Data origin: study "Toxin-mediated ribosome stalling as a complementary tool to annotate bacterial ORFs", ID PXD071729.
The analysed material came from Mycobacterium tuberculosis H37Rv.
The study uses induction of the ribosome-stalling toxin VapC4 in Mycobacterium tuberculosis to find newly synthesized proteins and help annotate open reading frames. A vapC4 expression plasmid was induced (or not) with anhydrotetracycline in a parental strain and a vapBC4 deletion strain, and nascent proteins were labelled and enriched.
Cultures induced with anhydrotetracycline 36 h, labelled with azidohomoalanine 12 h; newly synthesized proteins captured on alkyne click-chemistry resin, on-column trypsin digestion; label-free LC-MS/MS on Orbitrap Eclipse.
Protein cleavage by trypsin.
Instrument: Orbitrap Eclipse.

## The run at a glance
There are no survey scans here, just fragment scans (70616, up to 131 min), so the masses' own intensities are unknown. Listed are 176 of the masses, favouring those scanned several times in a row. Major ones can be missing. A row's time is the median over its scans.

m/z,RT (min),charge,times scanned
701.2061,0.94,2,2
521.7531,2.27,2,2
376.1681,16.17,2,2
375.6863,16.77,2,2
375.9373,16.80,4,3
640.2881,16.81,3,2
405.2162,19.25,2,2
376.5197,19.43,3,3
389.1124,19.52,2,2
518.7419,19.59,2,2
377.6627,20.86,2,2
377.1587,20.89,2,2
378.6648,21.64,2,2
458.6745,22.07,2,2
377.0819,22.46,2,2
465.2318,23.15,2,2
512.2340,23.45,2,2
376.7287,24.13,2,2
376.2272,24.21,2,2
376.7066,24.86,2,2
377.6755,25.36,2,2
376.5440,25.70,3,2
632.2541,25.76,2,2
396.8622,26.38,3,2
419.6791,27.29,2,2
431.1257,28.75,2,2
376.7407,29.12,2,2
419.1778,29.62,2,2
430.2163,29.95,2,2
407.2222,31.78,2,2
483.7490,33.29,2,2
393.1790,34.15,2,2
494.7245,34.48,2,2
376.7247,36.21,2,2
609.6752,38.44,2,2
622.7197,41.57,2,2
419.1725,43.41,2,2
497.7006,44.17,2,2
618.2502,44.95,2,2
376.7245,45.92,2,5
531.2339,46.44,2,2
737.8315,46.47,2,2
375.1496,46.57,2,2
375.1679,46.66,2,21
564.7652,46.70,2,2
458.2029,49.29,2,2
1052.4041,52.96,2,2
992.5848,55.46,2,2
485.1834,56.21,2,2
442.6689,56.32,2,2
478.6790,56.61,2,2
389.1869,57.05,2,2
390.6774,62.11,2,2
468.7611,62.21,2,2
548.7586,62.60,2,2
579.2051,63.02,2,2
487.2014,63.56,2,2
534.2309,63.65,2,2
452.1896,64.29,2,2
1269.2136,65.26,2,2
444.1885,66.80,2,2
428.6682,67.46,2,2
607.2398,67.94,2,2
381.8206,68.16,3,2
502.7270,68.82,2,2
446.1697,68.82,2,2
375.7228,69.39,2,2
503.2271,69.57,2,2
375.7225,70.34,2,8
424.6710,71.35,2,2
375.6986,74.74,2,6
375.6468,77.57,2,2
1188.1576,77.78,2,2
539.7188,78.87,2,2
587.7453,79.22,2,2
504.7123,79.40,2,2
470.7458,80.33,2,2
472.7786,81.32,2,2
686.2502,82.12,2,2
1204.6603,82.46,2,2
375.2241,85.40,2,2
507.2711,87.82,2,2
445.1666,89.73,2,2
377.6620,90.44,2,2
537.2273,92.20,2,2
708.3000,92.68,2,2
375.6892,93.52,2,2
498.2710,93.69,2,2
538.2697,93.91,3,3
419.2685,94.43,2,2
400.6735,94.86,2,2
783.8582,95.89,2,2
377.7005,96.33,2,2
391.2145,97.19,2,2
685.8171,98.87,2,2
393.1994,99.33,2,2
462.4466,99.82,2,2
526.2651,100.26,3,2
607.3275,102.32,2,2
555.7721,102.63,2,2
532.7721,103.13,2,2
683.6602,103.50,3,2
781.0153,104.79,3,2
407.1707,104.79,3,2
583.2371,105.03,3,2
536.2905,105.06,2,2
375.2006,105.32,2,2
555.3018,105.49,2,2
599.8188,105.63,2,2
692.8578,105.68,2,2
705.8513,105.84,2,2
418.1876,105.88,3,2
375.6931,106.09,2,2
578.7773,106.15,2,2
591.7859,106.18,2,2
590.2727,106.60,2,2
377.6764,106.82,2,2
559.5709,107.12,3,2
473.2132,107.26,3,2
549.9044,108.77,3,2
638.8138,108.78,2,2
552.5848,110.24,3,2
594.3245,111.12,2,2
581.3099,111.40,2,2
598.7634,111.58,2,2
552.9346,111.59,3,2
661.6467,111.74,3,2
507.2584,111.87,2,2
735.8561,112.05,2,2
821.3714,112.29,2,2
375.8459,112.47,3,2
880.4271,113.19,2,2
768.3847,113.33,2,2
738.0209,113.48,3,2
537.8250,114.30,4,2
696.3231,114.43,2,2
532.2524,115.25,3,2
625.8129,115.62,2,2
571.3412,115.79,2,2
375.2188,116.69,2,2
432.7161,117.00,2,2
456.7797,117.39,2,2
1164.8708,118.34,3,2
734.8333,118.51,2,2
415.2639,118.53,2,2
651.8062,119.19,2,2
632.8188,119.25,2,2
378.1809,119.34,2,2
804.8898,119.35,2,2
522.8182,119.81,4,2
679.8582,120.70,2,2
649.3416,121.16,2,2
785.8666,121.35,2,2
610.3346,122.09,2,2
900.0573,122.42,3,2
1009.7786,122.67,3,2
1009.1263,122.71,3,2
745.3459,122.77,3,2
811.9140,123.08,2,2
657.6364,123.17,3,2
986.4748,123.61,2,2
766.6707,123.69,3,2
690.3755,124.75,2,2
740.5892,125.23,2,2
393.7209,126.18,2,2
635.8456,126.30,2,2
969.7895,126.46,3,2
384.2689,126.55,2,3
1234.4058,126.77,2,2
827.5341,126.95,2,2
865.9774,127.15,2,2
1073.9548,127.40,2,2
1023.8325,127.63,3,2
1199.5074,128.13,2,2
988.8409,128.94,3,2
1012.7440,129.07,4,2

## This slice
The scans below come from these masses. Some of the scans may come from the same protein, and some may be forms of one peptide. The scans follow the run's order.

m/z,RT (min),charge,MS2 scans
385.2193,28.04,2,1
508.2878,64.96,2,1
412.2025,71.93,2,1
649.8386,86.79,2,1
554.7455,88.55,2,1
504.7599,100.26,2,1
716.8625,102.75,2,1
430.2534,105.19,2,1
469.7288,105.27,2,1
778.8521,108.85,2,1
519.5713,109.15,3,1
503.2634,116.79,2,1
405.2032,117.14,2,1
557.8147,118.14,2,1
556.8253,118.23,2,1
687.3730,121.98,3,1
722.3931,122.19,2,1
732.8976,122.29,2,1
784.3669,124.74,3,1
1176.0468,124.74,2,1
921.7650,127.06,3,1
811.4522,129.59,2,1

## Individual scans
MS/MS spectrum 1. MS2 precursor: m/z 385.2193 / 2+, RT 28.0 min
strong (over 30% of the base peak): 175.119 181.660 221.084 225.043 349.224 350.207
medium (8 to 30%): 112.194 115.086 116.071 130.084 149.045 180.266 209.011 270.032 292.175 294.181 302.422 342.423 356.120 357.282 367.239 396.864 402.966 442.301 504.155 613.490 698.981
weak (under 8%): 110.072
Fragment matches: no assignments
Interpretation: unidentified

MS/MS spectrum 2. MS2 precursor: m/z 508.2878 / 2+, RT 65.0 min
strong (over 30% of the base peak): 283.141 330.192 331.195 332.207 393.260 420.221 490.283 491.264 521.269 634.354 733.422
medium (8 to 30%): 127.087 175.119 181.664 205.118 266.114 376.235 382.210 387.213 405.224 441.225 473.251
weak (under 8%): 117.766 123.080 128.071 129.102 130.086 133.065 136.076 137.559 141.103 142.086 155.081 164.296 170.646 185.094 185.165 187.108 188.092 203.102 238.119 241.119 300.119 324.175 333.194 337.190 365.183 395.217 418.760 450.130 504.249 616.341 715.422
Fragment matches: no assignments
Interpretation: no reliable match

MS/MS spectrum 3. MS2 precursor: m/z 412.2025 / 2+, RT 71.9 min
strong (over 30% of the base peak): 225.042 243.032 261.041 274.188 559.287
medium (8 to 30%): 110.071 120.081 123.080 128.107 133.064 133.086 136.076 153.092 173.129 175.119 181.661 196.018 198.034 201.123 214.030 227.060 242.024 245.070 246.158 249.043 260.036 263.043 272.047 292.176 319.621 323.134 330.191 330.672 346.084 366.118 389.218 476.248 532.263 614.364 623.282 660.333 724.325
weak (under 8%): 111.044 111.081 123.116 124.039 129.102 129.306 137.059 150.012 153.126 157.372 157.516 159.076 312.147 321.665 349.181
Fragment matches: 175.12 [y1 +R]; 274.19 [y2 +V]; 389.22 [y3 +D]; 476.25 [y4 +S]; 623.28 [y5 +M(+15.99)]; 312.15 [y5++]; 724.33 [y6 +T]; 201.12 [b2 +VT]; 559.29 [y5-CH4SO]; 660.33 [y6-CH4SO]; 173.13 [a2]
Interpretation: VTM(+15.99)SDVR - high, 99%

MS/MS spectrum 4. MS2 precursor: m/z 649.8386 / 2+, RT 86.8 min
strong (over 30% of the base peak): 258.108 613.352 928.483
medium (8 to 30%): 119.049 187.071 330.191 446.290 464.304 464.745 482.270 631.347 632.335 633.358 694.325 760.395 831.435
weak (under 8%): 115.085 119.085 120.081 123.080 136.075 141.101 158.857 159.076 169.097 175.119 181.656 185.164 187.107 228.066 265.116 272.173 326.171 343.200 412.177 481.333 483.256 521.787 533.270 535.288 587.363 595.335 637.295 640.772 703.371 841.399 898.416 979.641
Fragment matches: no assignments
Interpretation: no confident match

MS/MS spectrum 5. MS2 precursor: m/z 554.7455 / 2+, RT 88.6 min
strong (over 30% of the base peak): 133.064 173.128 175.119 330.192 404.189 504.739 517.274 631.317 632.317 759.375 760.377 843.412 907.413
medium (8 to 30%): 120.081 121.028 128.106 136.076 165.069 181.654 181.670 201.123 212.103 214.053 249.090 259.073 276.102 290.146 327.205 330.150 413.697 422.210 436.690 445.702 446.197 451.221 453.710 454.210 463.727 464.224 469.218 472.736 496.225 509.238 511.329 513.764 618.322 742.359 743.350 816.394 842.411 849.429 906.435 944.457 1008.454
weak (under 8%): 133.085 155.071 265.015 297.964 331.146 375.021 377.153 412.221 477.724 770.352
Fragment matches: 175.12 [y1 +R]; 290.15 [y2 +D]; 404.19 [y3 +N]; 517.27 [y4 +L]; 631.32 [y5 +N]; 759.38 [y6 +Q]; 453.71 [y7++ +M(+15.99)]; 842.41 [y7-CH4SO]
Interpretation: MAM(+15.99)QNLNDR - fairly high, 85%; else M(+15.99)AMQNLNDR - very low, 5%

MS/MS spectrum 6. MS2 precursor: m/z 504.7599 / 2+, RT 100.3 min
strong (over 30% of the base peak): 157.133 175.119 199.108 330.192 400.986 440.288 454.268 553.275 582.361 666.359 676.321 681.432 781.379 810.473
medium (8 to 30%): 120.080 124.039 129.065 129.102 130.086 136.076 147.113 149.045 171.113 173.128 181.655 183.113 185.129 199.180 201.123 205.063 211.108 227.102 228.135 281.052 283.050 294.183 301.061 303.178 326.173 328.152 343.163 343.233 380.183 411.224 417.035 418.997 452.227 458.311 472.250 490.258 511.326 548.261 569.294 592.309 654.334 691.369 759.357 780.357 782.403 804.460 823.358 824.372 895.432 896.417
Fragment matches: 175.12 [y1 +R]; 452.23 [y3 +YN]; 553.28 [y4 +T]; 666.36 [y5 +I]; 781.38 [y6 +D]; 895.43 [y7 +N]; 228.14 [b2 +LN]; 343.16 [b3 +D]; 211.11 [b2-NH3]; 136.08 [imm. Y]
Interpretation: LNDITYNR - high, 99%
Probable second peptide in the scan: TPEVAAPPVK, 2+, precursor 504.79. Ions: 147.11 [y1]; 199.11 [b2]; 328.15 [b3]; 343.23 [y3]; 440.29 [y4]; 511.33 [y5]; 569.29 [b6]; 582.36 [y6]; 681.43 [y7]; 810.47 [y8]

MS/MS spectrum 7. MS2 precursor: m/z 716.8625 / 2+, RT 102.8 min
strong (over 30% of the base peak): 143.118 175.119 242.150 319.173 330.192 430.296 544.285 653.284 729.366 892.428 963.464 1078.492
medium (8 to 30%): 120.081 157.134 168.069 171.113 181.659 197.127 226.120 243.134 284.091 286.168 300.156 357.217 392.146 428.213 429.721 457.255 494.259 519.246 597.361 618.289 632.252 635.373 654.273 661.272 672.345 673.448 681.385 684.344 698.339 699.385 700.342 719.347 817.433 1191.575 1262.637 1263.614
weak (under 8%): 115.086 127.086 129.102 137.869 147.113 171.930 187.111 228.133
Fragment matches: 175.12 [y1 +R]; 319.17 [y3 +GS]; 544.29 [y5 +PQ]; 672.35 [y7 +GA]; 729.37 [y8 +G]; 892.43 [y9 +Y]; 963.46 [y10 +A]; 1078.49 [y11 +D]; 1191.58 [y12 +I]; 171.11 [b2 +AV]; 242.15 [b3 +A]; 143.12 [a2]; 226.12 [internal PQ]; 300.16 [internal AID]
Interpretation: AVAIDAYGGAPQGSR - high, 99%

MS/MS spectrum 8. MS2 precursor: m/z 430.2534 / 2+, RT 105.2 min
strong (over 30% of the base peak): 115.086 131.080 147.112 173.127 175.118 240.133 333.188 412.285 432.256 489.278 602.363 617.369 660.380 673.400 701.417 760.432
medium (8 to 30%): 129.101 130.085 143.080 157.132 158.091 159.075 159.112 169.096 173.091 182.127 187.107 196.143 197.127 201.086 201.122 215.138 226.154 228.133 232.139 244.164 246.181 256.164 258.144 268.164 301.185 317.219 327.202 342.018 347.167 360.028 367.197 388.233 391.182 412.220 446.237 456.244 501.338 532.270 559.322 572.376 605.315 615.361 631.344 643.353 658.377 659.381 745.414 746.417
Fragment matches: 175.12 [y1 +R]; 388.23 [y4 +AAA]; 489.28 [y5 +T]; 602.36 [y6 +L]; 673.40 [y7 +A]; 760.43 [y8 +S]; 187.11 [b2 +VS]; 258.14 [b3 +A]; 158.09 [y1-NH3]; 169.10 [b2-H2O]; 240.13 [b3-H2O]; 159.11 [a2]
Interpretation: VSALTAAAR - high, 99%
Probable second peptide in the scan: SAEALAAVK, 2+, precursor 430.25. Ions: 147.11 [y1]; 159.08 [b2]; 246.18 [y2]; 317.22 [y3]; 501.34 [y5]; 572.38 [y6]; 701.42 [y7]

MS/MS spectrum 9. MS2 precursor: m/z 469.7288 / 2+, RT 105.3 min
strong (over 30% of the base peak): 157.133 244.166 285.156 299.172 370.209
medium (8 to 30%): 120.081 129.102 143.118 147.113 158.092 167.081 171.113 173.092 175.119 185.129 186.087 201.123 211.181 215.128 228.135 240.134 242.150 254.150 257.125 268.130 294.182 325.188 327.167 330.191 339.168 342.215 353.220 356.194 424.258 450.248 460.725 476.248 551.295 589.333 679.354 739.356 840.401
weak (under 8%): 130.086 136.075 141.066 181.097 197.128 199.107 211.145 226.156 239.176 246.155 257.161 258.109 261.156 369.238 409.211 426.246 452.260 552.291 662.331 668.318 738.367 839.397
Fragment matches: 175.12 [y1 +R]; 246.16 [y2 +A]; 450.25 [y4 +GF]; 551.30 [y5 +T]; 679.35 [y6 +Q]; 158.09 [y1-NH3]; 662.33 [y6-NH3]; 460.73 [precursor-H2O++]; 120.08 [imm. F]
Interpretation: QMQTGFAR - fairly high, 90%

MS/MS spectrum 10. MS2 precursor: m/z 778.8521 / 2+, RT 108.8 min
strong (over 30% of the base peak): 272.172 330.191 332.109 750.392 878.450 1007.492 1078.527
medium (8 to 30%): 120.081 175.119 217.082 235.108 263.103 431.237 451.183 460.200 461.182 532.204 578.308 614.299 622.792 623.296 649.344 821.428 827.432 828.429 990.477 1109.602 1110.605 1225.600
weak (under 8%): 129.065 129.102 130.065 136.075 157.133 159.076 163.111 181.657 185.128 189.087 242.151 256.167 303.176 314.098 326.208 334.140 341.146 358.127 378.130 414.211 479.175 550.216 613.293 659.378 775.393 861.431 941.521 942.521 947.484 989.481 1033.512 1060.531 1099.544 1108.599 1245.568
Fragment matches: 175.12 [y1 +R]; 303.18 [y2 +Q]; 431.24 [y3 +Q]; 578.31 [y4 +F]; 649.34 [y5 +A]; 750.39 [y6 +T]; 821.43 [y7 +A]; 878.45 [y8 +G]; 1007.49 [y9 +E]; 1078.53 [y10 +A]; 1225.60 [y11 +F]; 217.08 [b2 +TD]; 332.11 [b3 +D]; 479.18 [b4 +F]; 550.22 [b5 +A]; 414.21 [y3-NH3]; 861.43 [y8-NH3]; 989.48 [y9-H2O]; 990.48 [y9-NH3]; 1060.53 [y10-H2O]; 314.10 [b3-H2O]; 532.20 [b5-H2O]; 189.09 [a2]; 451.18 [a4]; 129.07 [internal GA]; 235.11 [internal DF-CO]; 263.10 [internal DF]; 334.14 [internal DFA]; 378.13 [internal DDF]; 120.08 [imm. F]
Interpretation: TDDFAEGATAFQQR - high, 99%

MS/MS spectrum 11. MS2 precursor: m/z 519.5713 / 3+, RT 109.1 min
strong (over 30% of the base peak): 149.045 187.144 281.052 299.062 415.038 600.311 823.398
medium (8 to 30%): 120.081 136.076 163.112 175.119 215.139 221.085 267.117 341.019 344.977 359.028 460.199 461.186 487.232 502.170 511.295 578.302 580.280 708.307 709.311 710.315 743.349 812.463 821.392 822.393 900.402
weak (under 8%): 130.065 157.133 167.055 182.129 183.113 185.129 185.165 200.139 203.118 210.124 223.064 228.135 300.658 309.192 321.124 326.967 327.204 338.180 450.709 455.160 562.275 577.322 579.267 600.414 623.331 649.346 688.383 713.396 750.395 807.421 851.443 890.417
Same neutral mass as scan 10, at another charge and at about the same time. The peaks in common include scan 10's y1, y4, y5 and y6.
Fragment matches: 175.12 [y1 +R]; 578.30 [y4 +FQQ]; 649.35 [y5 +A]; 750.40 [y6 +T]; 120.08 [imm. F]
Interpretation: TDDFAEGATAFQQR - fairly high, 90%

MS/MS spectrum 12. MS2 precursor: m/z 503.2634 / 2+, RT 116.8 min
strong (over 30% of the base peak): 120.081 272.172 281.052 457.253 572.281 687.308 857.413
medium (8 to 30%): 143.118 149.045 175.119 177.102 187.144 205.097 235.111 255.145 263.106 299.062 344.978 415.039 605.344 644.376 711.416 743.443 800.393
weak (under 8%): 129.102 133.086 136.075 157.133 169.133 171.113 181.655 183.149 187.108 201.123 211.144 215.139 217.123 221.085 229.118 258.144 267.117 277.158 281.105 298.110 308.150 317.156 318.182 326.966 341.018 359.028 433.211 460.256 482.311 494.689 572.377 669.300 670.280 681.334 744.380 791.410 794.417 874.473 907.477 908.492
Fragment matches: 175.12 [y1 +R]; 272.17 [y2 +P]; 482.31 [y4 +PI]; 711.42 [y7 +GTA]; 874.47 [y8 +Y]; 255.15 [y2-NH3]; 267.12 [a2]; 136.08 [imm. Y]
Interpretation: MYGTAPIPR - fairly high, 90%
Probable second peptide in the scan: FGLDDGQPR, 2+, precursor 502.74. Ions: 205.10 [b2]; 318.18 [b3]; 433.21 [b4]; 457.25 [y4]; 572.28 [y5]; 687.31 [y6]; 800.39 [y7]; 857.41 [y8]

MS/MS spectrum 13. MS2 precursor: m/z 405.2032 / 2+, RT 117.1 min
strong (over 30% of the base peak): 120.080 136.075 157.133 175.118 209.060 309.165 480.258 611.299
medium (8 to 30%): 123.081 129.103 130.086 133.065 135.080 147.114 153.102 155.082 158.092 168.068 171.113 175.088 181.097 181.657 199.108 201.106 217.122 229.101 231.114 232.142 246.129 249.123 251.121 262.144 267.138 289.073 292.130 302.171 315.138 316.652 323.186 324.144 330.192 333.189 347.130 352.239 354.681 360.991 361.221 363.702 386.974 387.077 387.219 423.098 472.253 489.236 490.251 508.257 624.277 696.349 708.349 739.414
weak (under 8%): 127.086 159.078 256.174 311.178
Fragment matches: 175.12 [y1 +R]; 232.14 [y2 +G]; 333.19 [y3 +T]; 480.26 [y4 +F]; 611.30 [y5 +M]; 708.35 [y6 +P]; 354.68 [y6++]; 199.11 [b2 +TP]; 158.09 [y1-NH3]; 181.10 [b2-H2O]; 171.11 [a2]; 120.08 [imm. F]
Interpretation: TPMFTGR - high, 99%

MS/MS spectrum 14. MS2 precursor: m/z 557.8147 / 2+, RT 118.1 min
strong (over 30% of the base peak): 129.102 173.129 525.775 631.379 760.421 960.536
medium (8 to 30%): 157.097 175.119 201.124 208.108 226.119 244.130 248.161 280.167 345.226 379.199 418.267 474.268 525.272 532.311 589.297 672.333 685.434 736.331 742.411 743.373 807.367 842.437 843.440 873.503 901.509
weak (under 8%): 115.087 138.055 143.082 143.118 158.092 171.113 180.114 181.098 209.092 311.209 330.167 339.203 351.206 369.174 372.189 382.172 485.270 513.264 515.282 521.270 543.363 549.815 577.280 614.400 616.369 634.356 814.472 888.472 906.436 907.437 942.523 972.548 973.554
Fragment matches: 175.12 [y1 +R]; 543.36 [y5]; 614.40 [y6 +A]; 685.43 [y7 +A]; 814.47 [y8 +E]; 901.51 [y9 +S]; 972.55 [y10 +A]; 143.08 [b2 +AA]; 158.09 [y1-NH3]; 115.09 [a2]; 973.55 [y10 M+1]
Interpretation: AAASEAALLAAR - fairly high, 90%

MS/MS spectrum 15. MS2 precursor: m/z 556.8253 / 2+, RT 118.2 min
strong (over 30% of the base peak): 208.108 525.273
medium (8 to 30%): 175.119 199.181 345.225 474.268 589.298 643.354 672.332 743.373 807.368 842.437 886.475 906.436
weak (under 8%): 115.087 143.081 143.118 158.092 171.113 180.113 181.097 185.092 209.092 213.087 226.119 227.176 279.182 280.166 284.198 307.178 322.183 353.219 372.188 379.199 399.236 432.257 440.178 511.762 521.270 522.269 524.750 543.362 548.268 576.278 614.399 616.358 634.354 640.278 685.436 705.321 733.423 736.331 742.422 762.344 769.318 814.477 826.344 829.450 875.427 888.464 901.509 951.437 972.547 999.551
Fragment matches: 175.12 [y1 +R]; 643.35 [y6]; 322.18 [y6++]; 742.42 [y7 +V]; 829.45 [y8 +S]; 886.48 [y9 +G]; 999.55 [y10 +L]; 227.18 [b2 +LL]; 284.20 [b3 +G]; 158.09 [y1-NH3]; 353.22 [b4-H2O]; 199.18 [a2]; 372.19 [internal ANVS]
Interpretation: LLGSVPANVSR - high, 99%
Probable second peptide in the scan: AAASEAALLAAR, 2+, precursor 557.81. Ions: 143.08 [b2]; 543.36 [y5]; 614.40 [y6]; 685.44 [y7]; 814.48 [y8]; 901.51 [y9]; 972.55 [y10]

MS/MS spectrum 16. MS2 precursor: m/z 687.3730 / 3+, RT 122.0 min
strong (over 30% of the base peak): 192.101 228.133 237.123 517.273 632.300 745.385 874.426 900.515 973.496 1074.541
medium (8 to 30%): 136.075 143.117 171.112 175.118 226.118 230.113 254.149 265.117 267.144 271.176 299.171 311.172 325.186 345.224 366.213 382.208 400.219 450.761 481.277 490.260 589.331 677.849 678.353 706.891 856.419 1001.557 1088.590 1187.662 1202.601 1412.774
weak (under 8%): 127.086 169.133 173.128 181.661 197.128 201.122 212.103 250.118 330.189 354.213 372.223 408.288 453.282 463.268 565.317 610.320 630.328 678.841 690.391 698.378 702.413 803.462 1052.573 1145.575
Fragment matches: no assignments
Interpretation: none found
Some peaks fit a peptide that may have been co-isolated: GLGATVELDGDVAR, 2+, precursor 686.86. Ions: 171.11 [b2]; 175.12 [y1]; 228.13 [b3]; 299.17 [b4]; 345.22 [y3]; 400.22 [b5]; 517.27 [y5]; 632.30 [y6]; 745.39 [y7]; 874.43 [y8]; 973.50 [y9]; 1074.54 [y10]; 1145.58 [y11]; 1202.60 [y12]

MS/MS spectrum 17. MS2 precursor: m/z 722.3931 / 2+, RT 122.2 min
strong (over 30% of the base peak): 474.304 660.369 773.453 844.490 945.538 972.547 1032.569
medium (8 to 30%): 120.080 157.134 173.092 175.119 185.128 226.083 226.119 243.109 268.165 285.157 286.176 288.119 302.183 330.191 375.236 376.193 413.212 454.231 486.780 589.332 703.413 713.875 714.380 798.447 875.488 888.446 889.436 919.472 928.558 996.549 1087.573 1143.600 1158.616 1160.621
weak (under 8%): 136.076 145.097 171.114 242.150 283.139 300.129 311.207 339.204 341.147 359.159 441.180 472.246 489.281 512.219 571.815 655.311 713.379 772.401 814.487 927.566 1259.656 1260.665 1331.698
Fragment matches: 175.12 [y1 +R]; 376.19 [y3 +SN]; 489.28 [y4 +L]; 703.41 [y6 +TL]; 875.49 [y8 +TA]; 972.55 [y9 +P]; 486.78 [y9++]; 1087.57 [y10 +D]; 1158.62 [y11 +A]; 1259.66 [y12 +T]; 185.13 [b2 +IA]; 286.18 [b3 +T]; 472.25 [b5 +AD]; 268.17 [b3-H2O]; 339.20 [b4-H2O]; 454.23 [b5-H2O]; 157.13 [a2]; 713.38 [precursor-H2O++]; 713.88 [precursor-NH3++]; 288.12 [internal TAD]; 359.16 [internal ATAD]; 714.38 [precursor-NH3++ M+1]; 1260.67 [y12 M+1]
Interpretation: IATADPTATLLSNR - high, 99%

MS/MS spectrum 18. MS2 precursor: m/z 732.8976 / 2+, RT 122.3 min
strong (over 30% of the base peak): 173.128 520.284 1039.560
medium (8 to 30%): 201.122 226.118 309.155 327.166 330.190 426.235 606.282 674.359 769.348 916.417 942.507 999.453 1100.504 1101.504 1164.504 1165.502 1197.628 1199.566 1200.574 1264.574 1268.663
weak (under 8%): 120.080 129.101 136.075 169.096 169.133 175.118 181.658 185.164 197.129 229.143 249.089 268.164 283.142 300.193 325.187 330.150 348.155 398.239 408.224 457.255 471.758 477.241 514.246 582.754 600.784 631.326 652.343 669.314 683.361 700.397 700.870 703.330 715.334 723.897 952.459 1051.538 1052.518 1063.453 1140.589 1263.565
Fragment matches: 175.12 [y1 +R]; 631.33 [y5]; 942.51 [y8 +PIT]; 471.76 [y8++]; 1039.56 [y9 +P]; 520.28 [y9++]; 1197.63 [y11 +GT]; 1268.66 [y12 +A]; 683.36 [y13++ +P]; 197.13 [b2 +VP]; 268.16 [b3 +A]; 325.19 [b4 +G]; 426.24 [b5 +T]; 674.36 [y13-H2O++]; 408.22 [b5-H2O]; 169.13 [a2]; 398.24 [a5]; 723.90 [precursor-H2O++]; 169.10 [internal PA]; 226.12 [internal PAG]; 327.17 [internal PAGT]
Interpretation: VPAGTPPITPEMVR - high, 99%
Probable second peptide in the scan: TVVTM(+15.99)FYENSTR, 2+, precursor 732.35. Ions: 201.12 [b2]; 300.19 [b3]; 477.24 [y4]; 606.28 [y5]; 769.35 [y6]; 916.42 [y7]; 1063.45 [y8]; 1164.50 [y9]; 1263.57 [y10]

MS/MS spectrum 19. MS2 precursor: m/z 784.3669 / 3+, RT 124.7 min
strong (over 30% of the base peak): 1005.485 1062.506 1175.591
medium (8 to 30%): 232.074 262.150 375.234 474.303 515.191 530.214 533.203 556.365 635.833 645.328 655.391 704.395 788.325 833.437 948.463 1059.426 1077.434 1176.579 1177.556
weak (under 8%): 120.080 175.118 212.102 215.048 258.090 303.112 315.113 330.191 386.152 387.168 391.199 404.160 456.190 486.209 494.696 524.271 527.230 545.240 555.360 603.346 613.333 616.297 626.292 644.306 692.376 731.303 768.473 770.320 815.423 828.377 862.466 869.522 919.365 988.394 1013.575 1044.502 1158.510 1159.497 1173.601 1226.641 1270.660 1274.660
Fragment matches: 175.12 [y1 +R]; 262.15 [y2 +S]; 375.23 [y3 +L]; 474.30 [y4 +V]; 603.35 [y5 +E]; 704.40 [y6 +T]; 833.44 [y7 +E]; 948.46 [y8 +D]; 1005.49 [y9 +G]; 1062.51 [y10 +G]; 1175.59 [y11 +L]; 1274.66 [y12 +V]; 232.07 [b2 +AC(+57.02)]; 303.11 [b3 +A]; 404.16 [b4 +T]; 533.20 [b5 +E]; 731.30 [b7 +PT]; 788.33 [b8 +G]; 919.37 [b9 +M]; 1077.43 [b11 +SA]; 815.42 [y7-H2O]; 1044.50 [y10-H2O]; 386.15 [b4-H2O]; 515.19 [b5-H2O]; 770.32 [b8-H2O]; 988.39 [b10-H2O]; 1059.43 [b11-H2O]; 387.17 [internal PTGM]; 545.24 [internal PTGMSA]
Interpretation: AC(+57.02)ATEPTGMSAVLGGDETEVLSR - high, 99%

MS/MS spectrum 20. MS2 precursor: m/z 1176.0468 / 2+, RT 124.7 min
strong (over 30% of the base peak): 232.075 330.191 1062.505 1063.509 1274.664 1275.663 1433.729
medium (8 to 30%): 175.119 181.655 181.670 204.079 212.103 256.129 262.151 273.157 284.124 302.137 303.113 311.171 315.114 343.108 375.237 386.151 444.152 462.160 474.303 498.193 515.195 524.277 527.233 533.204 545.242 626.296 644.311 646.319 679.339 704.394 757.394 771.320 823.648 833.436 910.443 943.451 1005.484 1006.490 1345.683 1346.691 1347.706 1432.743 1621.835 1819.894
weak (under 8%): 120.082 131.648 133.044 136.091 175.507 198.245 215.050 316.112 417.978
The same neutral mass as scan 19, in a different charge state and at about the same time. Recurring here: scan 19's y2, y3, y4, y6, y7, y9, y10 and y12.
Fragment matches: 175.12 [y1 +R]; 262.15 [y2 +S]; 375.24 [y3 +L]; 474.30 [y4 +V]; 704.39 [y6 +TE]; 833.44 [y7 +E]; 1005.48 [y9 +GD]; 1062.51 [y10 +G]; 1274.66 [y12 +VL]; 232.08 [b2 +AC(+57.02)]; 303.11 [b3 +A]; 533.20 [b5 +TE]; 386.15 [b4-H2O]; 515.20 [b5-H2O]; 204.08 [a2]; 256.13 [internal PTG]; 284.12 [internal ATE-H2O]; 302.14 [internal ATE]; 545.24 [internal PTGMSA]; 133.04 [imm. C(cam)]; 1006.49 [y9 M+1]; 1063.51 [y10 M+1]; 1275.66 [y12 M+1]
Interpretation: AC(+57.02)ATEPTGMSAVLGGDETEVLSR - high, 99%

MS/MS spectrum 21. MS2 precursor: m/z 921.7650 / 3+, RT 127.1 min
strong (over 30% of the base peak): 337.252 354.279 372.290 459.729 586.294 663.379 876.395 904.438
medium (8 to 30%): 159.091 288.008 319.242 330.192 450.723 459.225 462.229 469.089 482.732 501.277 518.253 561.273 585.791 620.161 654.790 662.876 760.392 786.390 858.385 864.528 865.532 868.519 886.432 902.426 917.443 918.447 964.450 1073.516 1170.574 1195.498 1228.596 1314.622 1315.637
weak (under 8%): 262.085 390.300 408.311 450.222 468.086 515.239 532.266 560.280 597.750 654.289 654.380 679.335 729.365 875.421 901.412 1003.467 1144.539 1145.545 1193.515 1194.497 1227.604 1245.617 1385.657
Fragment matches: 560.28 [y5]; 760.39 [y7 +TV]; 875.42 [y8 +D]; 1073.52 [y10 +PT]; 1170.57 [y11 +P]; 585.79 [y11++]; 1227.60 [y12 +G]; 1314.62 [y13 +S]; 1385.66 [y14 +A]; 786.39 [y15++ +W]; 858.39 [y8-NH3]; 159.09 [imm. W]; 1315.64 [y13 M+1]
Interpretation: GFSSGGAISVDDVWASGPPTDTVAEANR - fairly high, 90%

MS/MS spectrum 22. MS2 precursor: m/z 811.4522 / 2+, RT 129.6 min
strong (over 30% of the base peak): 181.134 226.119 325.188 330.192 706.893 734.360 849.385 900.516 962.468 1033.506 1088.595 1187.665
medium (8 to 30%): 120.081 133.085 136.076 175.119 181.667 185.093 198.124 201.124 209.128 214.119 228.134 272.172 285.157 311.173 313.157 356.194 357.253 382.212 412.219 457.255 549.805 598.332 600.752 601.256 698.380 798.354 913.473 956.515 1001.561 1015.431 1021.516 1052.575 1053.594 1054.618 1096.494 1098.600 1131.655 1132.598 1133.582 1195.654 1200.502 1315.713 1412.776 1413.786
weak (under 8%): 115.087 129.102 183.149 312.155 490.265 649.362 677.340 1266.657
Fragment matches: 175.12 [y1 +R]; 1001.56 [y8]; 1098.60 [y9 +P]; 549.81 [y9++]; 1195.65 [y10 +P]; 598.33 [y10++]; 325.19 [b4]
Interpretation: VPAGTPPITPEMVRR at M+1 - low, 50%; else anything else - low, 50%

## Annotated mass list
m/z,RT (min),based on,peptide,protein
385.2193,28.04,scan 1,unknown,-
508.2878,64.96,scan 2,unknown,-
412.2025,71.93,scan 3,VTM(+15.99)SDVR,umaA
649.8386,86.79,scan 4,unknown,-
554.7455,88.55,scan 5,MAM(+15.99)QNLNDR (site uncertain),-
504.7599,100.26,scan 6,LNDITYNR,rplT
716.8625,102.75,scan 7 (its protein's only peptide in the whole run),AVAIDAYGGAPQGSR,Probable conserved membrane protein (I6YDV4) (rests on one peptide)
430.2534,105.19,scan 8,VSALTAAAR,nuoL
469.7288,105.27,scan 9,QMQTGFAR,nuoL
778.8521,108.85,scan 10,TDDFAEGATAFQQR,echA10
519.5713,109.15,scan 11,TDDFAEGATAFQQR,echA10
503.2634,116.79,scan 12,MYGTAPIPR,nuoL
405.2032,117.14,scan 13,TPMFTGR,echA10
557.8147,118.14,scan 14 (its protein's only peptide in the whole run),AAASEAALLAAR,fadE32 (rests on one peptide)
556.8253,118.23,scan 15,LLGSVPANVSR,Rv1636
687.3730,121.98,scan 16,unknown,-
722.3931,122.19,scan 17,IATADPTATLLSNR,fabD
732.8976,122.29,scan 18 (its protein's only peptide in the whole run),VPAGTPPITPEMVR,vapB38 (rests on one peptide)
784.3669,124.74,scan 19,AC(+57.02)ATEPTGMSAVLGGDETEVLSR,fabD
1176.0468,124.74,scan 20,AC(+57.02)ATEPTGMSAVLGGDETEVLSR,fabD
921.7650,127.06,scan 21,GFSSGGAISVDDVWASGPPTDTVAEANR,echA10
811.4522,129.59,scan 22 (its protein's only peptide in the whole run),VPAGTPPITPEMVRR at M+1 (uncertain),"vapB38, if the peptide is right (rests on one peptide)"

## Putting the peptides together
- Scans 8, 9 and 12: 3 peptides of NADH-quinone oxidoreductase subunit L (nuoL, P9WIW1). These scans cover residues 529-537, 543-551 and 603-610 of its 633 residues.
- Scans 10, 11, 13 and 21: 3 peptides of Probable enoyl-CoA hydratase EchA10 (Enoyl hydrase) (Unsaturated acyl-CoA hydratase) (Crotonase) (echA10, O06542). These scans cover residues 69-96, 247-260 and 262-268 of its 268 residues.
- Scans 17, 19 and 20: 2 peptides of Malonyl CoA-acyl carrier protein transacylase (fabD, P9WNG5). These scans cover residues 123-145 and 212-225 of its 302 residues.